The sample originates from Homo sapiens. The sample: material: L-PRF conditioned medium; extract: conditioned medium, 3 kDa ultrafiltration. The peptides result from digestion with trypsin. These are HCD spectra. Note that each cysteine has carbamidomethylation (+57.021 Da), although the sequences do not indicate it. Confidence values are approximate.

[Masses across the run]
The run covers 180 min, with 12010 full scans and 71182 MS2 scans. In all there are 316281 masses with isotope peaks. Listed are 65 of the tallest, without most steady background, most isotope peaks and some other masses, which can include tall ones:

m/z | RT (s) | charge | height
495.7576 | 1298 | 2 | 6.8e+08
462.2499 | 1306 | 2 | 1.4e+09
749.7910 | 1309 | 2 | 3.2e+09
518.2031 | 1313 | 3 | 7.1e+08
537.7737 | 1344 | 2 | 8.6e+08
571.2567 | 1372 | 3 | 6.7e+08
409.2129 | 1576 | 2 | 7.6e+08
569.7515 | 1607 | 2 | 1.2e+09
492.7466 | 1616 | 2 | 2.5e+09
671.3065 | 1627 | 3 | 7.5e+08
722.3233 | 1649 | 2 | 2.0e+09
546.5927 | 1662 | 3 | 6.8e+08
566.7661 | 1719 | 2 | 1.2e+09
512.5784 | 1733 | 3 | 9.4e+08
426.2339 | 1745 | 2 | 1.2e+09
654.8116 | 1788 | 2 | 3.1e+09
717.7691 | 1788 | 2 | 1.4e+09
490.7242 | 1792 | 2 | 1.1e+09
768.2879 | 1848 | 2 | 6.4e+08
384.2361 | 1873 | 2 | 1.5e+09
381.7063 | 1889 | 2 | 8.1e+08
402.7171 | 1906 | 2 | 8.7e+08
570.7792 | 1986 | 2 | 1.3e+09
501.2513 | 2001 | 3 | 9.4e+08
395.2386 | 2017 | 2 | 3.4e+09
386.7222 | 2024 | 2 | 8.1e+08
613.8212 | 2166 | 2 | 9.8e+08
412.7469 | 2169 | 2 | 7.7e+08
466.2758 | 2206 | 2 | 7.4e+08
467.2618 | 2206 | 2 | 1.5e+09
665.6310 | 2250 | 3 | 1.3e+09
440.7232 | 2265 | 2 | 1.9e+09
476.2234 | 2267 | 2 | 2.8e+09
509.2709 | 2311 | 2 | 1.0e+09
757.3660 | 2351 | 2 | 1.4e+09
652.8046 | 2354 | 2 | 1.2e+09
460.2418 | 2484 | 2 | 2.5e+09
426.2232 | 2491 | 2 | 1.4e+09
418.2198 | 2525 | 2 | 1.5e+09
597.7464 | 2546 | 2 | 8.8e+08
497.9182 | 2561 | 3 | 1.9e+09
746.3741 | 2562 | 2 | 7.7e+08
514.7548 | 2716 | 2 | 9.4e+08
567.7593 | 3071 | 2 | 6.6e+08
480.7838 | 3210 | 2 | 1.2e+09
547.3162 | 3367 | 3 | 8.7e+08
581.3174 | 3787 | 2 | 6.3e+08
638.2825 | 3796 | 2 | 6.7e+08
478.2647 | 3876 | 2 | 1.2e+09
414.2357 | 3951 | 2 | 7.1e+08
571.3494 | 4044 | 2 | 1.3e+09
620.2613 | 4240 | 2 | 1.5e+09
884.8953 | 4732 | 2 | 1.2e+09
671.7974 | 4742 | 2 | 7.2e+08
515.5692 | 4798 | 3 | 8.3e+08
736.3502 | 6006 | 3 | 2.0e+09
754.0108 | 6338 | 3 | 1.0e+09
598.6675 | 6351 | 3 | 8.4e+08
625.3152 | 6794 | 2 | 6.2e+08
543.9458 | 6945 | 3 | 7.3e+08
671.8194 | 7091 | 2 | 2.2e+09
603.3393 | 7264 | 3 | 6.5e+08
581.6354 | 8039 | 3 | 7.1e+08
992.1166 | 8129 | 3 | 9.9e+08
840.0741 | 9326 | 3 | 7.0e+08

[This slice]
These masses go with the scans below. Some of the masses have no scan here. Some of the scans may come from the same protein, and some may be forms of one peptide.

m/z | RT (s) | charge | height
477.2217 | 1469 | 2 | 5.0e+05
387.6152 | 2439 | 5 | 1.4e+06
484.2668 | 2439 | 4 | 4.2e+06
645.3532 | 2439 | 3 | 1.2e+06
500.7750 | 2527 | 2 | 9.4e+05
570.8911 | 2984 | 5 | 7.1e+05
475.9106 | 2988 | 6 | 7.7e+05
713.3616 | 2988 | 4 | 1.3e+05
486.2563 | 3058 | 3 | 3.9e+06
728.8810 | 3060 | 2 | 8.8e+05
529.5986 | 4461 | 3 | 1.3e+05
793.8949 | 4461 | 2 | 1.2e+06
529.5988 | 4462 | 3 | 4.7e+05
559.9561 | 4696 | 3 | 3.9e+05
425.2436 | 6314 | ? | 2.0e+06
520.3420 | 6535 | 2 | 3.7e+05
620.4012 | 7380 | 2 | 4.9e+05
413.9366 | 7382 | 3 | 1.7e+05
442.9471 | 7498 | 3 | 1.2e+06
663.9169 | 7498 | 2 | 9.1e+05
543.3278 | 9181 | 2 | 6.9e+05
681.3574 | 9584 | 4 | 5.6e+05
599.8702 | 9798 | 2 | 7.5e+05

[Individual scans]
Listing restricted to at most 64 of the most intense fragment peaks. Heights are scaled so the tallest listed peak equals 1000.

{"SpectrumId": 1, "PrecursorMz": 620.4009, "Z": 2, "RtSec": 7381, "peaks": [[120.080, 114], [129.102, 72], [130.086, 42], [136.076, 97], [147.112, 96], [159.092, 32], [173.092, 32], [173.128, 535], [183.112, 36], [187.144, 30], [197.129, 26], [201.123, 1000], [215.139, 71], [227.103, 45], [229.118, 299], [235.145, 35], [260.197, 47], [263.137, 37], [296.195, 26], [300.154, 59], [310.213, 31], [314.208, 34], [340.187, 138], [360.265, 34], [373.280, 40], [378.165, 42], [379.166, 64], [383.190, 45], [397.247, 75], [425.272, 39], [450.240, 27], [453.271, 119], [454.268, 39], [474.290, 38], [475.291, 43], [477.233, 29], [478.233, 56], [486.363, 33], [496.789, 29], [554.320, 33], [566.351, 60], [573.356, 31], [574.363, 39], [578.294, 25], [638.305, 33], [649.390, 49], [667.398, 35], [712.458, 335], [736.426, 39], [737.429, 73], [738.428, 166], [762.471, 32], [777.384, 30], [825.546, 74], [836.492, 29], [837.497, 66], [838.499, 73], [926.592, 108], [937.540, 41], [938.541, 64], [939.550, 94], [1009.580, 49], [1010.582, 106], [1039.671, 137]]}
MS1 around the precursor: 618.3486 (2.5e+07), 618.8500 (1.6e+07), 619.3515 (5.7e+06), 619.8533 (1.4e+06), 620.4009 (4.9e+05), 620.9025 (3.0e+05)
Identified fragments: {"y1 +K": 147.112, "y2 +I": 260.197, "y3 +I": 373.280, "y4 +I": 486.363, "y6 +PE": 712.458, "y7 +I": 825.546, "y8 +T": 926.592, "y9 +L": 1039.671, "b2 +TV": 201.123, "b3 +L": 314.208, "y1-H2O": 129.102, "y1-NH3": 130.086, "b2-H2O": 183.112, "b3-H2O": 296.195, "b4-H2O": 397.247, "b7-H2O": 736.426, "a2": 173.128, "int LT-CO": 187.144, "int LT-H2O": 197.129, "int LT": 215.139, "int PE": 227.103, "int IPE": 340.187, "int LTIP": 425.272, "int IPEI": 453.271, "int PEIII": 566.351}
ID: TVLTIPEIIIK
P(correct): 99%
From: Coagulation factor XIII A chain (F13A1, P00488)

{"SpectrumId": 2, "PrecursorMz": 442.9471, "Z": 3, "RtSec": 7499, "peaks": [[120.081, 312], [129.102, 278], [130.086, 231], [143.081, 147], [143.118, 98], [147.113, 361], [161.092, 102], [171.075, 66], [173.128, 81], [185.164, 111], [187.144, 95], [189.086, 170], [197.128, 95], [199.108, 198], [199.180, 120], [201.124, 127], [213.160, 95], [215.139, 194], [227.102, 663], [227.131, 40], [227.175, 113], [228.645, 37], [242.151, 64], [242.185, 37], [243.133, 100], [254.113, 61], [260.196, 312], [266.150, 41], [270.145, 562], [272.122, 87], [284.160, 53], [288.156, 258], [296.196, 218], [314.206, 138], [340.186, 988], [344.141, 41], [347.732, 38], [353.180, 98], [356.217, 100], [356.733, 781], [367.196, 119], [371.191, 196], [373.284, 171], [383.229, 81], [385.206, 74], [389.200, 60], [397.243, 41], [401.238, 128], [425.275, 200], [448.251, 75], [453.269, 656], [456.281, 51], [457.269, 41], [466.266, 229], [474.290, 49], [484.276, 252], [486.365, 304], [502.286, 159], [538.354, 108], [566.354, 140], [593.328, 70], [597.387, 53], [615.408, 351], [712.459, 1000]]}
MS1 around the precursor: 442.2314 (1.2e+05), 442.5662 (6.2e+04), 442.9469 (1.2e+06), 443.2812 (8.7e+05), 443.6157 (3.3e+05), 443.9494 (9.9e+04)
Against scan 1, this peptide measures about 87.03 Da heavier. The peaks in common include scan 1's y1, y2, y3, y4 and y6. Moved by the same mass: that scan's b2 to 288.156 (b3 here), b3 to 401.238 (b4 here).
Identified fragments: {"y1 +K": 147.113, "y2 +I": 260.196, "y3 +I": 373.284, "y3²⁺": 187.144, "y4 +I": 486.365, "y5 +E": 615.408, "y6 +P": 712.459, "y6²⁺": 356.733, "b2 +ST": 189.086, "b3 +V": 288.156, "b4 +L": 401.238, "b5 +T": 502.286, "y1-H2O": 129.102, "y1-NH3": 130.086, "y2-H2O": 242.185, "y6-H2O²⁺": 347.732, "b2-H2O": 171.075, "b3-H2O": 270.145, "b4-H2O": 383.229, "b5-H2O": 484.276, "a2": 161.092, "a5": 474.290, "int TV-CO": 173.128, "int VL-CO": 185.164, "int LT-H2O": 197.128, "int PE-CO": 199.108, "int II-CO": 199.180, "int TV": 201.124, "int VL": 213.160, "int LT": 215.139, "int PE": 227.102, "int II": 227.175, "int EI": 243.133, "int TVL-H2O": 296.196, "int TVL": 314.206, "int IPE": 340.186, "int EII": 356.217, "int LTIP": 425.275, "int IPEI": 453.269, "int PEIII": 566.354}
ID: STVLTIPEIIIK
P(correct): 99%
From: Coagulation factor XIII A chain (F13A1, P00488)

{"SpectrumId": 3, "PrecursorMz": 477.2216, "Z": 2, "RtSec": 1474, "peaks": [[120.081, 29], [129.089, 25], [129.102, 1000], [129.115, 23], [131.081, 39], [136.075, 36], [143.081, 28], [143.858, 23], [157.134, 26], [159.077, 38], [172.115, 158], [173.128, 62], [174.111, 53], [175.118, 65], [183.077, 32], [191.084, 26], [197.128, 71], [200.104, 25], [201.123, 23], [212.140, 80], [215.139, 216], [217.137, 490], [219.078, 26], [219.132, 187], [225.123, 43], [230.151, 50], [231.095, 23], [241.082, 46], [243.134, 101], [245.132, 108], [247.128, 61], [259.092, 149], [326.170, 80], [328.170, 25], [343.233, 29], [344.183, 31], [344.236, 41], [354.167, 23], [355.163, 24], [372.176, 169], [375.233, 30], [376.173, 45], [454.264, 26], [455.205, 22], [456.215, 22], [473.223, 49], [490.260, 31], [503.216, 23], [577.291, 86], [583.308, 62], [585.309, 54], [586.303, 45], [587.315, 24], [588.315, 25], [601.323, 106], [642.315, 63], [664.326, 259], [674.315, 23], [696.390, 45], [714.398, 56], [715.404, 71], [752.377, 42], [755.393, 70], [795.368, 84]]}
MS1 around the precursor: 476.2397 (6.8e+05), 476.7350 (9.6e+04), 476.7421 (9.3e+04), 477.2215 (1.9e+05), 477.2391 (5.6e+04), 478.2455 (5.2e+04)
Identified fragments: {"y1 +R": 175.118, "y3 +SL": 375.233, "y4 +D": 490.260, "y5 +S": 577.291, "y6 +S": 664.326, "y7 +M": 795.368, "b2 +AS": 159.077, "a2": 131.081}
ID: ASMSSDSLR
P(correct): 90%
From: Coagulation factor XIII A chain (F13A1, P00488)

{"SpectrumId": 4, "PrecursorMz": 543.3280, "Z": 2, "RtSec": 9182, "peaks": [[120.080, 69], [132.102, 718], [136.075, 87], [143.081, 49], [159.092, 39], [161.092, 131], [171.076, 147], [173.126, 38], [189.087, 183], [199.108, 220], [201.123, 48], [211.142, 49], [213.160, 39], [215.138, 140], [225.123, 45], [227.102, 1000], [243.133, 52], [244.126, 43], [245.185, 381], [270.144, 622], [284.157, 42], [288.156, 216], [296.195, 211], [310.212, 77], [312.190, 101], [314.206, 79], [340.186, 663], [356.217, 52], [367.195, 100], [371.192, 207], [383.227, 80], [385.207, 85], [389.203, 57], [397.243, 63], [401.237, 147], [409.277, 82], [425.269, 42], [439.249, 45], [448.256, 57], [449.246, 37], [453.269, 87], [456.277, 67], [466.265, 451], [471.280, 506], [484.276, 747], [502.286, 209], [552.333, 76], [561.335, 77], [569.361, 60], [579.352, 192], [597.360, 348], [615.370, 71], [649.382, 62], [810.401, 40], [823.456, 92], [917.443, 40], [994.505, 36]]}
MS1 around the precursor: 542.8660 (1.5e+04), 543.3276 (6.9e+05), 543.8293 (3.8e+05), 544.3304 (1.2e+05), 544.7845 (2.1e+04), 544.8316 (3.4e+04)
Compared with scan 2, this peptide measures about 241.18 Da lighter. The peaks in common include that scan's b2, b3, b4 and b5. Shifted by that mass: that scan's y3 to 132.102 (y1 here), y4 to 245.185 (y2 here), y6 to 471.280 (y4 here).
Identified fragments: {"y1 +I": 132.102, "y2 +I": 245.185, "y4 +PE": 471.280, "b2 +ST": 189.087, "b3 +V": 288.156, "b4 +L": 401.237, "b5 +T": 502.286, "b6 +I": 615.370, "y3-H2O": 356.217, "y4-H2O": 453.269, "b2-H2O": 171.076, "b3-H2O": 270.144, "b4-H2O": 383.227, "b5-H2O": 484.276, "b6-H2O": 597.360, "b8-H2O": 823.456, "a2": 161.092, "int PE-CO": 199.108, "int TV": 201.123, "int IP": 211.142, "int VL": 213.160, "int LT": 215.138, "int EI-H2O": 225.123, "int PE": 227.102, "int EI": 243.133, "int TVL-H2O": 296.195, "int TIP": 312.190, "int TVL": 314.206, "int IPE": 340.186}
ID: STVLTIPEII
P(correct): 99%
From: Coagulation factor XIII A chain (F13A1, P00488)

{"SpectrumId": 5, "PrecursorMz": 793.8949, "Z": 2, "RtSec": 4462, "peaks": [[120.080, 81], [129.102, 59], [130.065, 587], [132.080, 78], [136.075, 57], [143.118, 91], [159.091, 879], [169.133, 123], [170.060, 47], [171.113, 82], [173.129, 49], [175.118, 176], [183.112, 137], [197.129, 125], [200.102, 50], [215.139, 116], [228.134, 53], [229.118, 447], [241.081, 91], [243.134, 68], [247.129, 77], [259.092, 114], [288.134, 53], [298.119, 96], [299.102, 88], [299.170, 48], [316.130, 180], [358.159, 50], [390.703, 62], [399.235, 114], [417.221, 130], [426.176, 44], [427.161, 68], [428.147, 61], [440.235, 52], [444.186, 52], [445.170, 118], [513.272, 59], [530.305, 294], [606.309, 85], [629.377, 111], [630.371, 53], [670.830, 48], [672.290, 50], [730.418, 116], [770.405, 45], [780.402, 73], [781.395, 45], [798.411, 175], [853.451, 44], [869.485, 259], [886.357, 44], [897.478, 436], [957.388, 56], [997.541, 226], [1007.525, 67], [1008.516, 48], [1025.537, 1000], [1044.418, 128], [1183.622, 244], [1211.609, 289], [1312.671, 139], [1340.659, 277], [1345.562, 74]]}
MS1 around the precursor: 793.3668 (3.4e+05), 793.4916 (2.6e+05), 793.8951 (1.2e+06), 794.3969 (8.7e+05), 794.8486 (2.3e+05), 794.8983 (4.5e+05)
Identified fragments: {"y2 +EV": 247.129, "b2 +EI": 243.134, "b3 +R": 399.235, "b7": 798.411, "b8 +V": 897.478, "b9 +Q": 1025.537, "b9²⁺": 513.272, "b10 +W": 1211.609, "b10²⁺": 606.309, "b11 +E": 1340.659, "b11²⁺": 670.830, "y2-H2O": 229.118, "y3-H2O": 358.159, "b7-H2O": 780.402, "b7-H2O²⁺": 390.703, "b8-H2O²⁺": 440.235, "b9-H2O": 1007.525, "b9-NH3": 1008.516, "a2": 215.139, "a8": 869.485, "a9": 997.541, "a10": 1183.622, "a11": 1312.671, "int VQ": 228.134, "int EE-H2O": 241.081, "int EE": 259.092, "int WE-CO": 288.134, "int WE-H2O": 298.119, "int WE": 316.130, "int QWE-H2O": 426.176, "int WEE-H2O": 427.161, "int QWE": 444.186, "int WEE": 445.170, "immonium W": 159.091}
ID: EIRPNSTVQWEEV
P(correct): 99%
From: Coagulation factor XIII A chain (F13A1, P00488)

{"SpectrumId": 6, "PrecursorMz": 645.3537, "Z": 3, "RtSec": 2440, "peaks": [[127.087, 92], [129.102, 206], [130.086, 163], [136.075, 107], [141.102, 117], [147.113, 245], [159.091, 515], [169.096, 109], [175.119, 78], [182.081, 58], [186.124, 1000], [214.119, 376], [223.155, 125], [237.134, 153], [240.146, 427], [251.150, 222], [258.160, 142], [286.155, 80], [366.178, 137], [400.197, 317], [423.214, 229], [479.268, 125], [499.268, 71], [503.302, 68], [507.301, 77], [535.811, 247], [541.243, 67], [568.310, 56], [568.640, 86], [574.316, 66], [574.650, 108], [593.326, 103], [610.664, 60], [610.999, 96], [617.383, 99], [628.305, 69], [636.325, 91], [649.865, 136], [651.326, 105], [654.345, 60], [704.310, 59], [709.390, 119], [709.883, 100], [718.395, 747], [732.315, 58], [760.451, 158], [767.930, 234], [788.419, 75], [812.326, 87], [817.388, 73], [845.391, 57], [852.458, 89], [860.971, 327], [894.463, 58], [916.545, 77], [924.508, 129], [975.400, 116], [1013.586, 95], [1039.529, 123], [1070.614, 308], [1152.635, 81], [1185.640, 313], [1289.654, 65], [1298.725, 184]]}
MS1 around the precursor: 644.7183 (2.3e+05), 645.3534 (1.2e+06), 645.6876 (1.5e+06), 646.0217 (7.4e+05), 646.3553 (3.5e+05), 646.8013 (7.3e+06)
Identified fragments: {"y1 +K": 147.113, "y4 +PMK": 503.302, "y6 +TR": 760.451, "y8 +GV": 916.545, "y9 +P": 1013.586, "y9²⁺": 507.301, "y10 +G": 1070.614, "y10²⁺": 535.811, "y11 +D": 1185.640, "y11²⁺": 593.326, "y12 +L": 1298.725, "y12²⁺": 649.865, "y13²⁺ +H": 718.395, "y14²⁺ +V": 767.930, "y15²⁺ +W": 860.971, "y15³⁺": 574.316, "b2 +NV": 214.119, "b3 +W": 400.197, "b4 +V": 499.268, "b5 +H": 636.325, "y1-H2O": 129.102, "y1-NH3": 130.086, "y13-H2O²⁺": 709.390, "y13-NH3²⁺": 709.883, "y15-NH3²⁺": 852.458, "a2": 186.124, "int HL-CO": 223.155, "int VH": 237.134, "int HL": 251.150, "int VW-CO": 258.160, "int VW": 286.155, "int HLD": 366.178, "int WVH": 423.214, "immonium W": 159.091, "y15³⁺ 13C": 574.650}
ID: NVWVHLDGPGVTRPMKK
P(correct): 99%
From: Coagulation factor XIII A chain (F13A1, P00488)

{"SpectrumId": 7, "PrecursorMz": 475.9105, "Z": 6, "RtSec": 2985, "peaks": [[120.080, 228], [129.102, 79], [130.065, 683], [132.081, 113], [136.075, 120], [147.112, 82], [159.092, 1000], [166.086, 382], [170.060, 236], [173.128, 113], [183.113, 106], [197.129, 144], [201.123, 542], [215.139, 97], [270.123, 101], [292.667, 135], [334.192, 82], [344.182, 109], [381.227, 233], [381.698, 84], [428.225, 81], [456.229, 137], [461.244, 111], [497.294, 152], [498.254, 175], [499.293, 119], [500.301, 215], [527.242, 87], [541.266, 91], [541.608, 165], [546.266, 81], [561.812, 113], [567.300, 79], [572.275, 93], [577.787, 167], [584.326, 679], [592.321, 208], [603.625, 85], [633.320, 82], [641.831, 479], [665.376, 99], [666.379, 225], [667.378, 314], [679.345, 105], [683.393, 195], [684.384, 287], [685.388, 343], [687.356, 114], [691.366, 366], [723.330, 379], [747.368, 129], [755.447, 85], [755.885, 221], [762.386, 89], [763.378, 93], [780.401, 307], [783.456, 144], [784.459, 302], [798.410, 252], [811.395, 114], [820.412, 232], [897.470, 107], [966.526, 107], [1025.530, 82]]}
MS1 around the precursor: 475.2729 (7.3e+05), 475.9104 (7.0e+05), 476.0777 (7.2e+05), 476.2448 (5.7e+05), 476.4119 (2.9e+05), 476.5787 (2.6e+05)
Relative to scan 5, this peptide measures about 1263.64 Da heavier. Shared peaks include that scan's b7, b8 and b9.
Identified fragments: {"y1 +K": 147.112, "y4 +GHR": 497.294, "y5 +S": 584.326, "y5²⁺": 292.667, "y6 +V": 683.393, "y8 +PW": 966.526, "y9²⁺ +R": 561.812, "y10²⁺ +C": 641.831, "y10³⁺": 428.225, "y11²⁺ +V": 691.366, "y11³⁺": 461.244, "y12²⁺ +E": 755.885, "y13²⁺ +E": 820.412, "b7": 798.410, "b8 +V": 897.470, "b9 +Q": 1025.530, "y1-H2O": 129.102, "y5-NH3": 567.300, "y6-H2O": 665.376, "y10-NH3²⁺": 633.320, "y12-NH3²⁺": 747.368, "y13-H2O²⁺": 811.395, "b3-H2O": 381.227, "b5-H2O": 592.321, "b6-H2O": 679.345, "b7-H2O": 780.401, "a2": 215.139, "int TV-CO": 173.128, "int TV-H2O": 183.113, "int TV": 201.123, "immonium W": 159.092}
ID: EIRPNSTVQWEEVCRPWVSGHRK
P(correct): 99%
From: Coagulation factor XIII A chain (F13A1, P00488)

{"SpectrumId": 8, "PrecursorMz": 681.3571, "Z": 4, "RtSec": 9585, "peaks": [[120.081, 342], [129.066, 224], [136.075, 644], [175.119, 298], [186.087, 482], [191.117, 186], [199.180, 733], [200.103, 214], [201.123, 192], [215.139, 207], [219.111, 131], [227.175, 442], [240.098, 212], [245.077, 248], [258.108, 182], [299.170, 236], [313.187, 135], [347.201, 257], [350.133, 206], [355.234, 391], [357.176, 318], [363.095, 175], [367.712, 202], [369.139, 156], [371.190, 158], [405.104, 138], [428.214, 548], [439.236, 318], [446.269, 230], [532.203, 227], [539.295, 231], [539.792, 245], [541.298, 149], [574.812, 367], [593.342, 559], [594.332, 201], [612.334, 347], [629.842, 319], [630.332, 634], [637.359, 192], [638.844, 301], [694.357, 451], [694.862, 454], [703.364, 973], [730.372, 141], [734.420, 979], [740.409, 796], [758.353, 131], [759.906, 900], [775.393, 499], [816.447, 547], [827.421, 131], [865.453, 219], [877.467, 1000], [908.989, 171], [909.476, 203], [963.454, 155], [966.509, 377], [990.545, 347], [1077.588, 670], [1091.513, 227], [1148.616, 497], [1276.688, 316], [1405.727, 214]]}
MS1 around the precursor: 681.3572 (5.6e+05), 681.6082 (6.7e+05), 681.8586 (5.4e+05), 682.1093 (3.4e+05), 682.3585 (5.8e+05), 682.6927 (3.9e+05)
Identified fragments: {"y1 +R": 175.119, "y3 +TA": 347.201, "y4 +V": 446.269, "y5 +F": 593.342, "y6 +F": 740.409, "y7 +H": 877.467, "y7²⁺": 439.236, "y8 +L": 990.545, "y9 +S": 1077.588, "y9²⁺": 539.295, "y10 +A": 1148.616, "y10²⁺": 574.812, "y11 +Q": 1276.688, "y11²⁺": 638.844, "y12 +E": 1405.727, "y12²⁺": 703.364, "y13²⁺ +L": 759.906, "y14²⁺ +L": 816.447, "y16²⁺ +GQ": 908.989, "b2 +LI": 227.175, "b3 +Q": 355.234, "b6 +AGE": 612.334, "b7 +Y": 775.393, "b9 +MG": 963.454, "b10 +Q": 1091.513, "y11-H2O²⁺": 629.842, "y11-NH3²⁺": 630.332, "y12-H2O²⁺": 694.357, "a2": 199.180, "int AG": 129.066, "int GQ": 186.087, "int QA": 200.103, "int SL": 201.123, "int EQ-H2O": 240.098, "int EQ": 258.108, "int GQL": 299.170, "int IQA": 313.187, "int GEY": 350.133, "int LEQ": 371.190, "immonium F": 120.081, "immonium Y": 136.075, "y9²⁺ 13C": 539.792, "y12-H2O²⁺ 13C": 694.862}
ID: LIQAGEYMGQLLEQASLHFFVTAR
P(correct): 99%
From: Coagulation factor XIII A chain (F13A1, P00488)

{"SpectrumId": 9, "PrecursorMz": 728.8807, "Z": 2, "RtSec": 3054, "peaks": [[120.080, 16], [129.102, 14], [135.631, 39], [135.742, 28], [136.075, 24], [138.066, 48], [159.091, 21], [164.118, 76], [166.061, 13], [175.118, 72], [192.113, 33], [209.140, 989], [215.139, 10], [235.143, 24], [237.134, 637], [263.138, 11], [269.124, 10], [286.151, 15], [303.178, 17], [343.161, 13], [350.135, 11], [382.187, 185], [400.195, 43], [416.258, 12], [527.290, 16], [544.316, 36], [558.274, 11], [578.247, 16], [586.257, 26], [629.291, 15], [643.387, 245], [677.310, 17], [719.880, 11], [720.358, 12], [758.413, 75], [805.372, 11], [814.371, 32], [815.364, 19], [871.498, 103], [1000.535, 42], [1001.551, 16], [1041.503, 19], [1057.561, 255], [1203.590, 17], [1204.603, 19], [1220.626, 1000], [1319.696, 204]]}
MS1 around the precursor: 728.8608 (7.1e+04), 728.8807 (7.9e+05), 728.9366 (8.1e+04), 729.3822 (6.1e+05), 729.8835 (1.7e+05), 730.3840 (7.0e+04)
Identified fragments: {"y1 +R": 175.118, "y2 +Q": 303.178, "y3 +I": 416.258, "y4 +Q": 544.316, "y5 +V": 643.387, "y6 +D": 758.413, "y7 +L": 871.498, "y8 +E": 1000.535, "y9 +G": 1057.561, "y10 +Y": 1220.626, "y11 +V": 1319.696, "b2 +HV": 237.134, "b3 +Y": 400.195, "b5 +GE": 586.257, "b7 +LD": 814.371, "b9 +VQ": 1041.503, "y2-NH3": 286.151, "y4-NH3": 527.290, "y10-NH3": 1203.590, "b3-H2O": 382.187, "a2": 209.140, "p-H2O²⁺": 719.880, "p-NH3²⁺": 720.358, "int VY-CO": 235.143, "int VY": 263.138, "int DVQ": 343.161, "int YGE": 350.135, "immonium Y": 136.075, "y10-NH3 13C": 1204.603}
ID: HVYGELDVQIQR
P(correct): 99%
From: Coagulation factor XIII A chain (F13A1, P00488)

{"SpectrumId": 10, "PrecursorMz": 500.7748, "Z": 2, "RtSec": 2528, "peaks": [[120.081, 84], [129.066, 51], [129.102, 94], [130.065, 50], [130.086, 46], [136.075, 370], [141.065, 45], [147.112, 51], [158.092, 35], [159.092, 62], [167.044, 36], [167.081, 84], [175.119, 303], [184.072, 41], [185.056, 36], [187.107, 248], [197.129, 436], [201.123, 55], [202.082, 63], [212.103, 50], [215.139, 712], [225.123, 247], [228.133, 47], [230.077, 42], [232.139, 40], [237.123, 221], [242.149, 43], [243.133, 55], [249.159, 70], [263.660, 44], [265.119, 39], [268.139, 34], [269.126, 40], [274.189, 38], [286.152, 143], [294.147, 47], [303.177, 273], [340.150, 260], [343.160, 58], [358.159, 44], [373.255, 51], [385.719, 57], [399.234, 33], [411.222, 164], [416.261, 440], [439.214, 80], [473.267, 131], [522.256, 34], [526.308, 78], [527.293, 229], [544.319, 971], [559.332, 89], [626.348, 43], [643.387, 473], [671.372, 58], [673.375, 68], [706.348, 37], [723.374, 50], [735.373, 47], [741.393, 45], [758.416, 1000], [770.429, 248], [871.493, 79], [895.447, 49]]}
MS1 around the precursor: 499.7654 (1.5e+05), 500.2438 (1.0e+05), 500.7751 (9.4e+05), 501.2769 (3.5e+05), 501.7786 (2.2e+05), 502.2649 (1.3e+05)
Compared with scan 9, this peptide measures about 456.21 Da lighter. Shared peaks include that scan's y1, y2, y3, y4, y5, y6 and y7. Shifted by that mass: scan 9's b7 to 358.159 (b3 here).
Identified fragments: {"y1 +R": 175.119, "y2 +Q": 303.177, "y3 +I": 416.261, "y4 +Q": 544.319, "y5 +V": 643.387, "y6 +D": 758.416, "y7 +L": 871.493, "b2 +EL": 243.133, "b3 +D": 358.159, "y1-NH3": 158.092, "y2-NH3": 286.152, "y3-NH3": 399.234, "y4-H2O": 526.308, "y4-NH3": 527.293, "y6-NH3": 741.393, "b2-H2O": 225.123, "b3-H2O": 340.150, "b4-H2O": 439.214, "a2": 215.139, "int VQ": 228.133, "int QI": 242.149, "int DVQ": 343.160}
ID: ELDVQIQR
P(correct): 99%
From: Coagulation factor XIII A chain (F13A1, P00488)

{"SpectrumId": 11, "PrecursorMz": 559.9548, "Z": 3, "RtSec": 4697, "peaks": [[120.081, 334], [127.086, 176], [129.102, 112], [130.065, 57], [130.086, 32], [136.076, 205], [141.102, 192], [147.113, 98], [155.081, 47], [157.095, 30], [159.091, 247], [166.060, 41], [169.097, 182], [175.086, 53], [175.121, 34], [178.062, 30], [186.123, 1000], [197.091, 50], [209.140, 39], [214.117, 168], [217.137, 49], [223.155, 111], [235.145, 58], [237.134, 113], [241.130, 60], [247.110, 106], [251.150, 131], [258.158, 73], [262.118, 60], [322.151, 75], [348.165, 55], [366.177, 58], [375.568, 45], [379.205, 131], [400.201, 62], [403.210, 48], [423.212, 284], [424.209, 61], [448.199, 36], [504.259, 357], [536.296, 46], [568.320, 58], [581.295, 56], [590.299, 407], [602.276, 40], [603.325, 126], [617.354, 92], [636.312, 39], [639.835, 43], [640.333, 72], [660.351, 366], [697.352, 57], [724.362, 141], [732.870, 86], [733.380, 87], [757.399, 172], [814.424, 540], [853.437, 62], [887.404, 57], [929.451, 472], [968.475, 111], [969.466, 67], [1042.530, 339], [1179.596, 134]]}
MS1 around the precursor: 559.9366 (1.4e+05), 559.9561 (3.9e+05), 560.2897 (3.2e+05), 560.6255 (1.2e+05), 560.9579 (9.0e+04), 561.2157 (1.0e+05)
Compared with scan 6, this peptide measures about 256.20 Da lighter. Recurring here: scan 6's b2 and b3. Shifted by that mass, divided by the ion's charge: scan 6's y4 to 247.110 (y2 here), y6 to 504.259 (y4 here), y8 to 660.351 (y6 here), y9 to 757.399 (y7 here), y9²⁺ to 379.205 (y7²⁺ here).
Identified fragments: {"y2 +PM": 247.110, "y3 +R": 403.210, "y4 +T": 504.259, "y5 +V": 603.325, "y6 +G": 660.351, "y7 +P": 757.399, "y7²⁺": 379.205, "y8 +G": 814.424, "y9 +D": 929.451, "y10 +L": 1042.530, "y11 +H": 1179.596, "y11²⁺": 590.299, "y12²⁺ +V": 639.835, "y13²⁺ +W": 732.870, "b2 +NV": 214.117, "b3 +W": 400.201, "y11-H2O²⁺": 581.295, "y13-NH3²⁺": 724.362, "b2-NH3": 197.091, "b7-NH3²⁺": 424.209, "a2": 186.123, "int GP-CO": 127.086, "int GP": 155.081, "int VH-CO": 209.140, "int HL-CO": 223.155, "int VH": 237.134, "int HL": 251.150, "int TR": 258.158, "int HLD": 366.177, "int WVH": 423.212, "int WVHL": 536.296, "immonium W": 159.091}
ID: NVWVHLDGPGVTRPM
P(correct): 99%
From: Coagulation factor XIII A chain (F13A1, P00488)

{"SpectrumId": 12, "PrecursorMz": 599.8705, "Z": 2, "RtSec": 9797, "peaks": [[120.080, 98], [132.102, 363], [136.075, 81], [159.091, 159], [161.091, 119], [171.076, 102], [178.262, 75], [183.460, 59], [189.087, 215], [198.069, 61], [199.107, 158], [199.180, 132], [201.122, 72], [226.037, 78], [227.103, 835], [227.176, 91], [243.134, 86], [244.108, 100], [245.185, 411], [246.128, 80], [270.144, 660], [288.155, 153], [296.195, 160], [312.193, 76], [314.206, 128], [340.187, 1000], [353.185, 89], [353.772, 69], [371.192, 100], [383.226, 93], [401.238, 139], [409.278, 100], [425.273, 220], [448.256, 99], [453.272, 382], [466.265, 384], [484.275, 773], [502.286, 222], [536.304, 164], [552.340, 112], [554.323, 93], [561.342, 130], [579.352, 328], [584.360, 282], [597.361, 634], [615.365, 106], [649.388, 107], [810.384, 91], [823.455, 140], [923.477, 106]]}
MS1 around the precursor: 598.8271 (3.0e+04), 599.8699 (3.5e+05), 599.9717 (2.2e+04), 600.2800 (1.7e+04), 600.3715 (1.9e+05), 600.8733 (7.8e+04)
Against scan 4, this peptide measures about 113.09 Da heavier. The peaks in common include that scan's b2, b3, b4, b5, b6, y1 and y2. Shifted by that mass: that scan's y4 to 584.360 (y5 here).
Identified fragments: {"y1 +I": 132.102, "y2 +I": 245.185, "y5 +PEI": 584.360, "b2 +ST": 189.087, "b3 +V": 288.155, "b4 +L": 401.238, "b5 +T": 502.286, "b6 +I": 615.365, "y2-H2O": 227.176, "b2-H2O": 171.076, "b3-H2O": 270.144, "b4-H2O": 383.226, "b5-H2O": 484.275, "b6-H2O": 597.361, "b8-H2O": 823.455, "a2": 161.091, "int PE-CO": 199.107, "int TV": 201.122, "int PE": 227.103, "int EI": 243.134, "int TVL-H2O": 296.195, "int TIP": 312.193, "int TVL": 314.206, "int IPE": 340.187, "int LTIP": 425.273, "int IPEI": 453.272}
ID: STVLTIPEIII
P(correct): 99%
From: Coagulation factor XIII A chain (F13A1, P00488)

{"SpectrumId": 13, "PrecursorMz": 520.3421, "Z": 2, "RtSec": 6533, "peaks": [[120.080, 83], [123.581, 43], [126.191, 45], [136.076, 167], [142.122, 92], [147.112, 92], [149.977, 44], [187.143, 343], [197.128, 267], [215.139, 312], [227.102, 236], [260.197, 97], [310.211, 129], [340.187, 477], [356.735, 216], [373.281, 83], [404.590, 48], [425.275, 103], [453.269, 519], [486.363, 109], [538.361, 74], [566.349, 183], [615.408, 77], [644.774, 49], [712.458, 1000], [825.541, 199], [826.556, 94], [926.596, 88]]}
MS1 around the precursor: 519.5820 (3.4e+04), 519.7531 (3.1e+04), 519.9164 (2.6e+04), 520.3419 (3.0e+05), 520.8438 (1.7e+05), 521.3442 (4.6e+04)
Relative to scan 1, this peptide measures about 200.12 Da lighter. Shared peaks include scan 1's y1, y2, y3, y4, y6, y7 and y8.
Identified fragments: {"y1 +K": 147.112, "y2 +I": 260.197, "y3 +I": 373.281, "y4 +I": 486.363, "y5 +E": 615.408, "y6 +P": 712.458, "y6²⁺": 356.735, "y7 +I": 825.541, "y8 +T": 926.596, "b2 +LT": 215.139, "b4 +IP": 425.275, "b2-H2O": 197.128, "b3-H2O": 310.211, "a2": 187.143, "int PE": 227.102, "int IPE": 340.187, "int IPEI": 453.269}
ID: LTIPEIIIK
P(correct): 99%
From: Coagulation factor XIII A chain (F13A1, P00488)

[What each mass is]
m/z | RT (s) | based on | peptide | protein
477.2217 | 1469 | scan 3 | ASMSSDSLR | F13A1
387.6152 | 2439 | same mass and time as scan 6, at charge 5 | NVWVHLDGPGVTRPMKK | F13A1
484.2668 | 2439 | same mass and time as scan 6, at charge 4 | NVWVHLDGPGVTRPMKK | F13A1
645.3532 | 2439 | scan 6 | NVWVHLDGPGVTRPMKK | F13A1
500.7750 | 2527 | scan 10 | ELDVQIQR | F13A1
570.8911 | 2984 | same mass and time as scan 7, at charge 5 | EIRPNSTVQWEEVCRPWVSGHRK | F13A1
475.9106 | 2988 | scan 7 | EIRPNSTVQWEEVCRPWVSGHRK | F13A1
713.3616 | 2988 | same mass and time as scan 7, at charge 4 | EIRPNSTVQWEEVCRPWVSGHRK | F13A1
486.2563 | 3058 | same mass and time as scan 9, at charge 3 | HVYGELDVQIQR | F13A1
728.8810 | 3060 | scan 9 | HVYGELDVQIQR | F13A1
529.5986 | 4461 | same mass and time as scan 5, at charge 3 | EIRPNSTVQWEEV | F13A1
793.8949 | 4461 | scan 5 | EIRPNSTVQWEEV | F13A1
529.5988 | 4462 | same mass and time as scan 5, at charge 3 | EIRPNSTVQWEEV | F13A1
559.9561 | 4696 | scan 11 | NVWVHLDGPGVTRPM | F13A1
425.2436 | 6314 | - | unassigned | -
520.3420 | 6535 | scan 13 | LTIPEIIIK | F13A1
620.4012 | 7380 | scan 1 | TVLTIPEIIIK | F13A1
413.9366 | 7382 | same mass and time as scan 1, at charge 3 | TVLTIPEIIIK | F13A1
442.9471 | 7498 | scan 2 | STVLTIPEIIIK | F13A1
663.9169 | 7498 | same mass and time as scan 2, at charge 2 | STVLTIPEIIIK | F13A1
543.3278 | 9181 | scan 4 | STVLTIPEII | F13A1
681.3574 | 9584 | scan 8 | LIQAGEYMGQLLEQASLHFFVTAR | F13A1
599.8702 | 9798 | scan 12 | STVLTIPEIII | F13A1

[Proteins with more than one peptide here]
- Scans 1, 2, 3, 4, 5, 6, 7, 8, 9, 10, 11, 12 and 13: 13 peptides of Coagulation factor XIII A chain (F13A1, P00488). These scans cover residues 589-612, 625-636, 663-679, 683-705 and 708-728 of its 732 residues.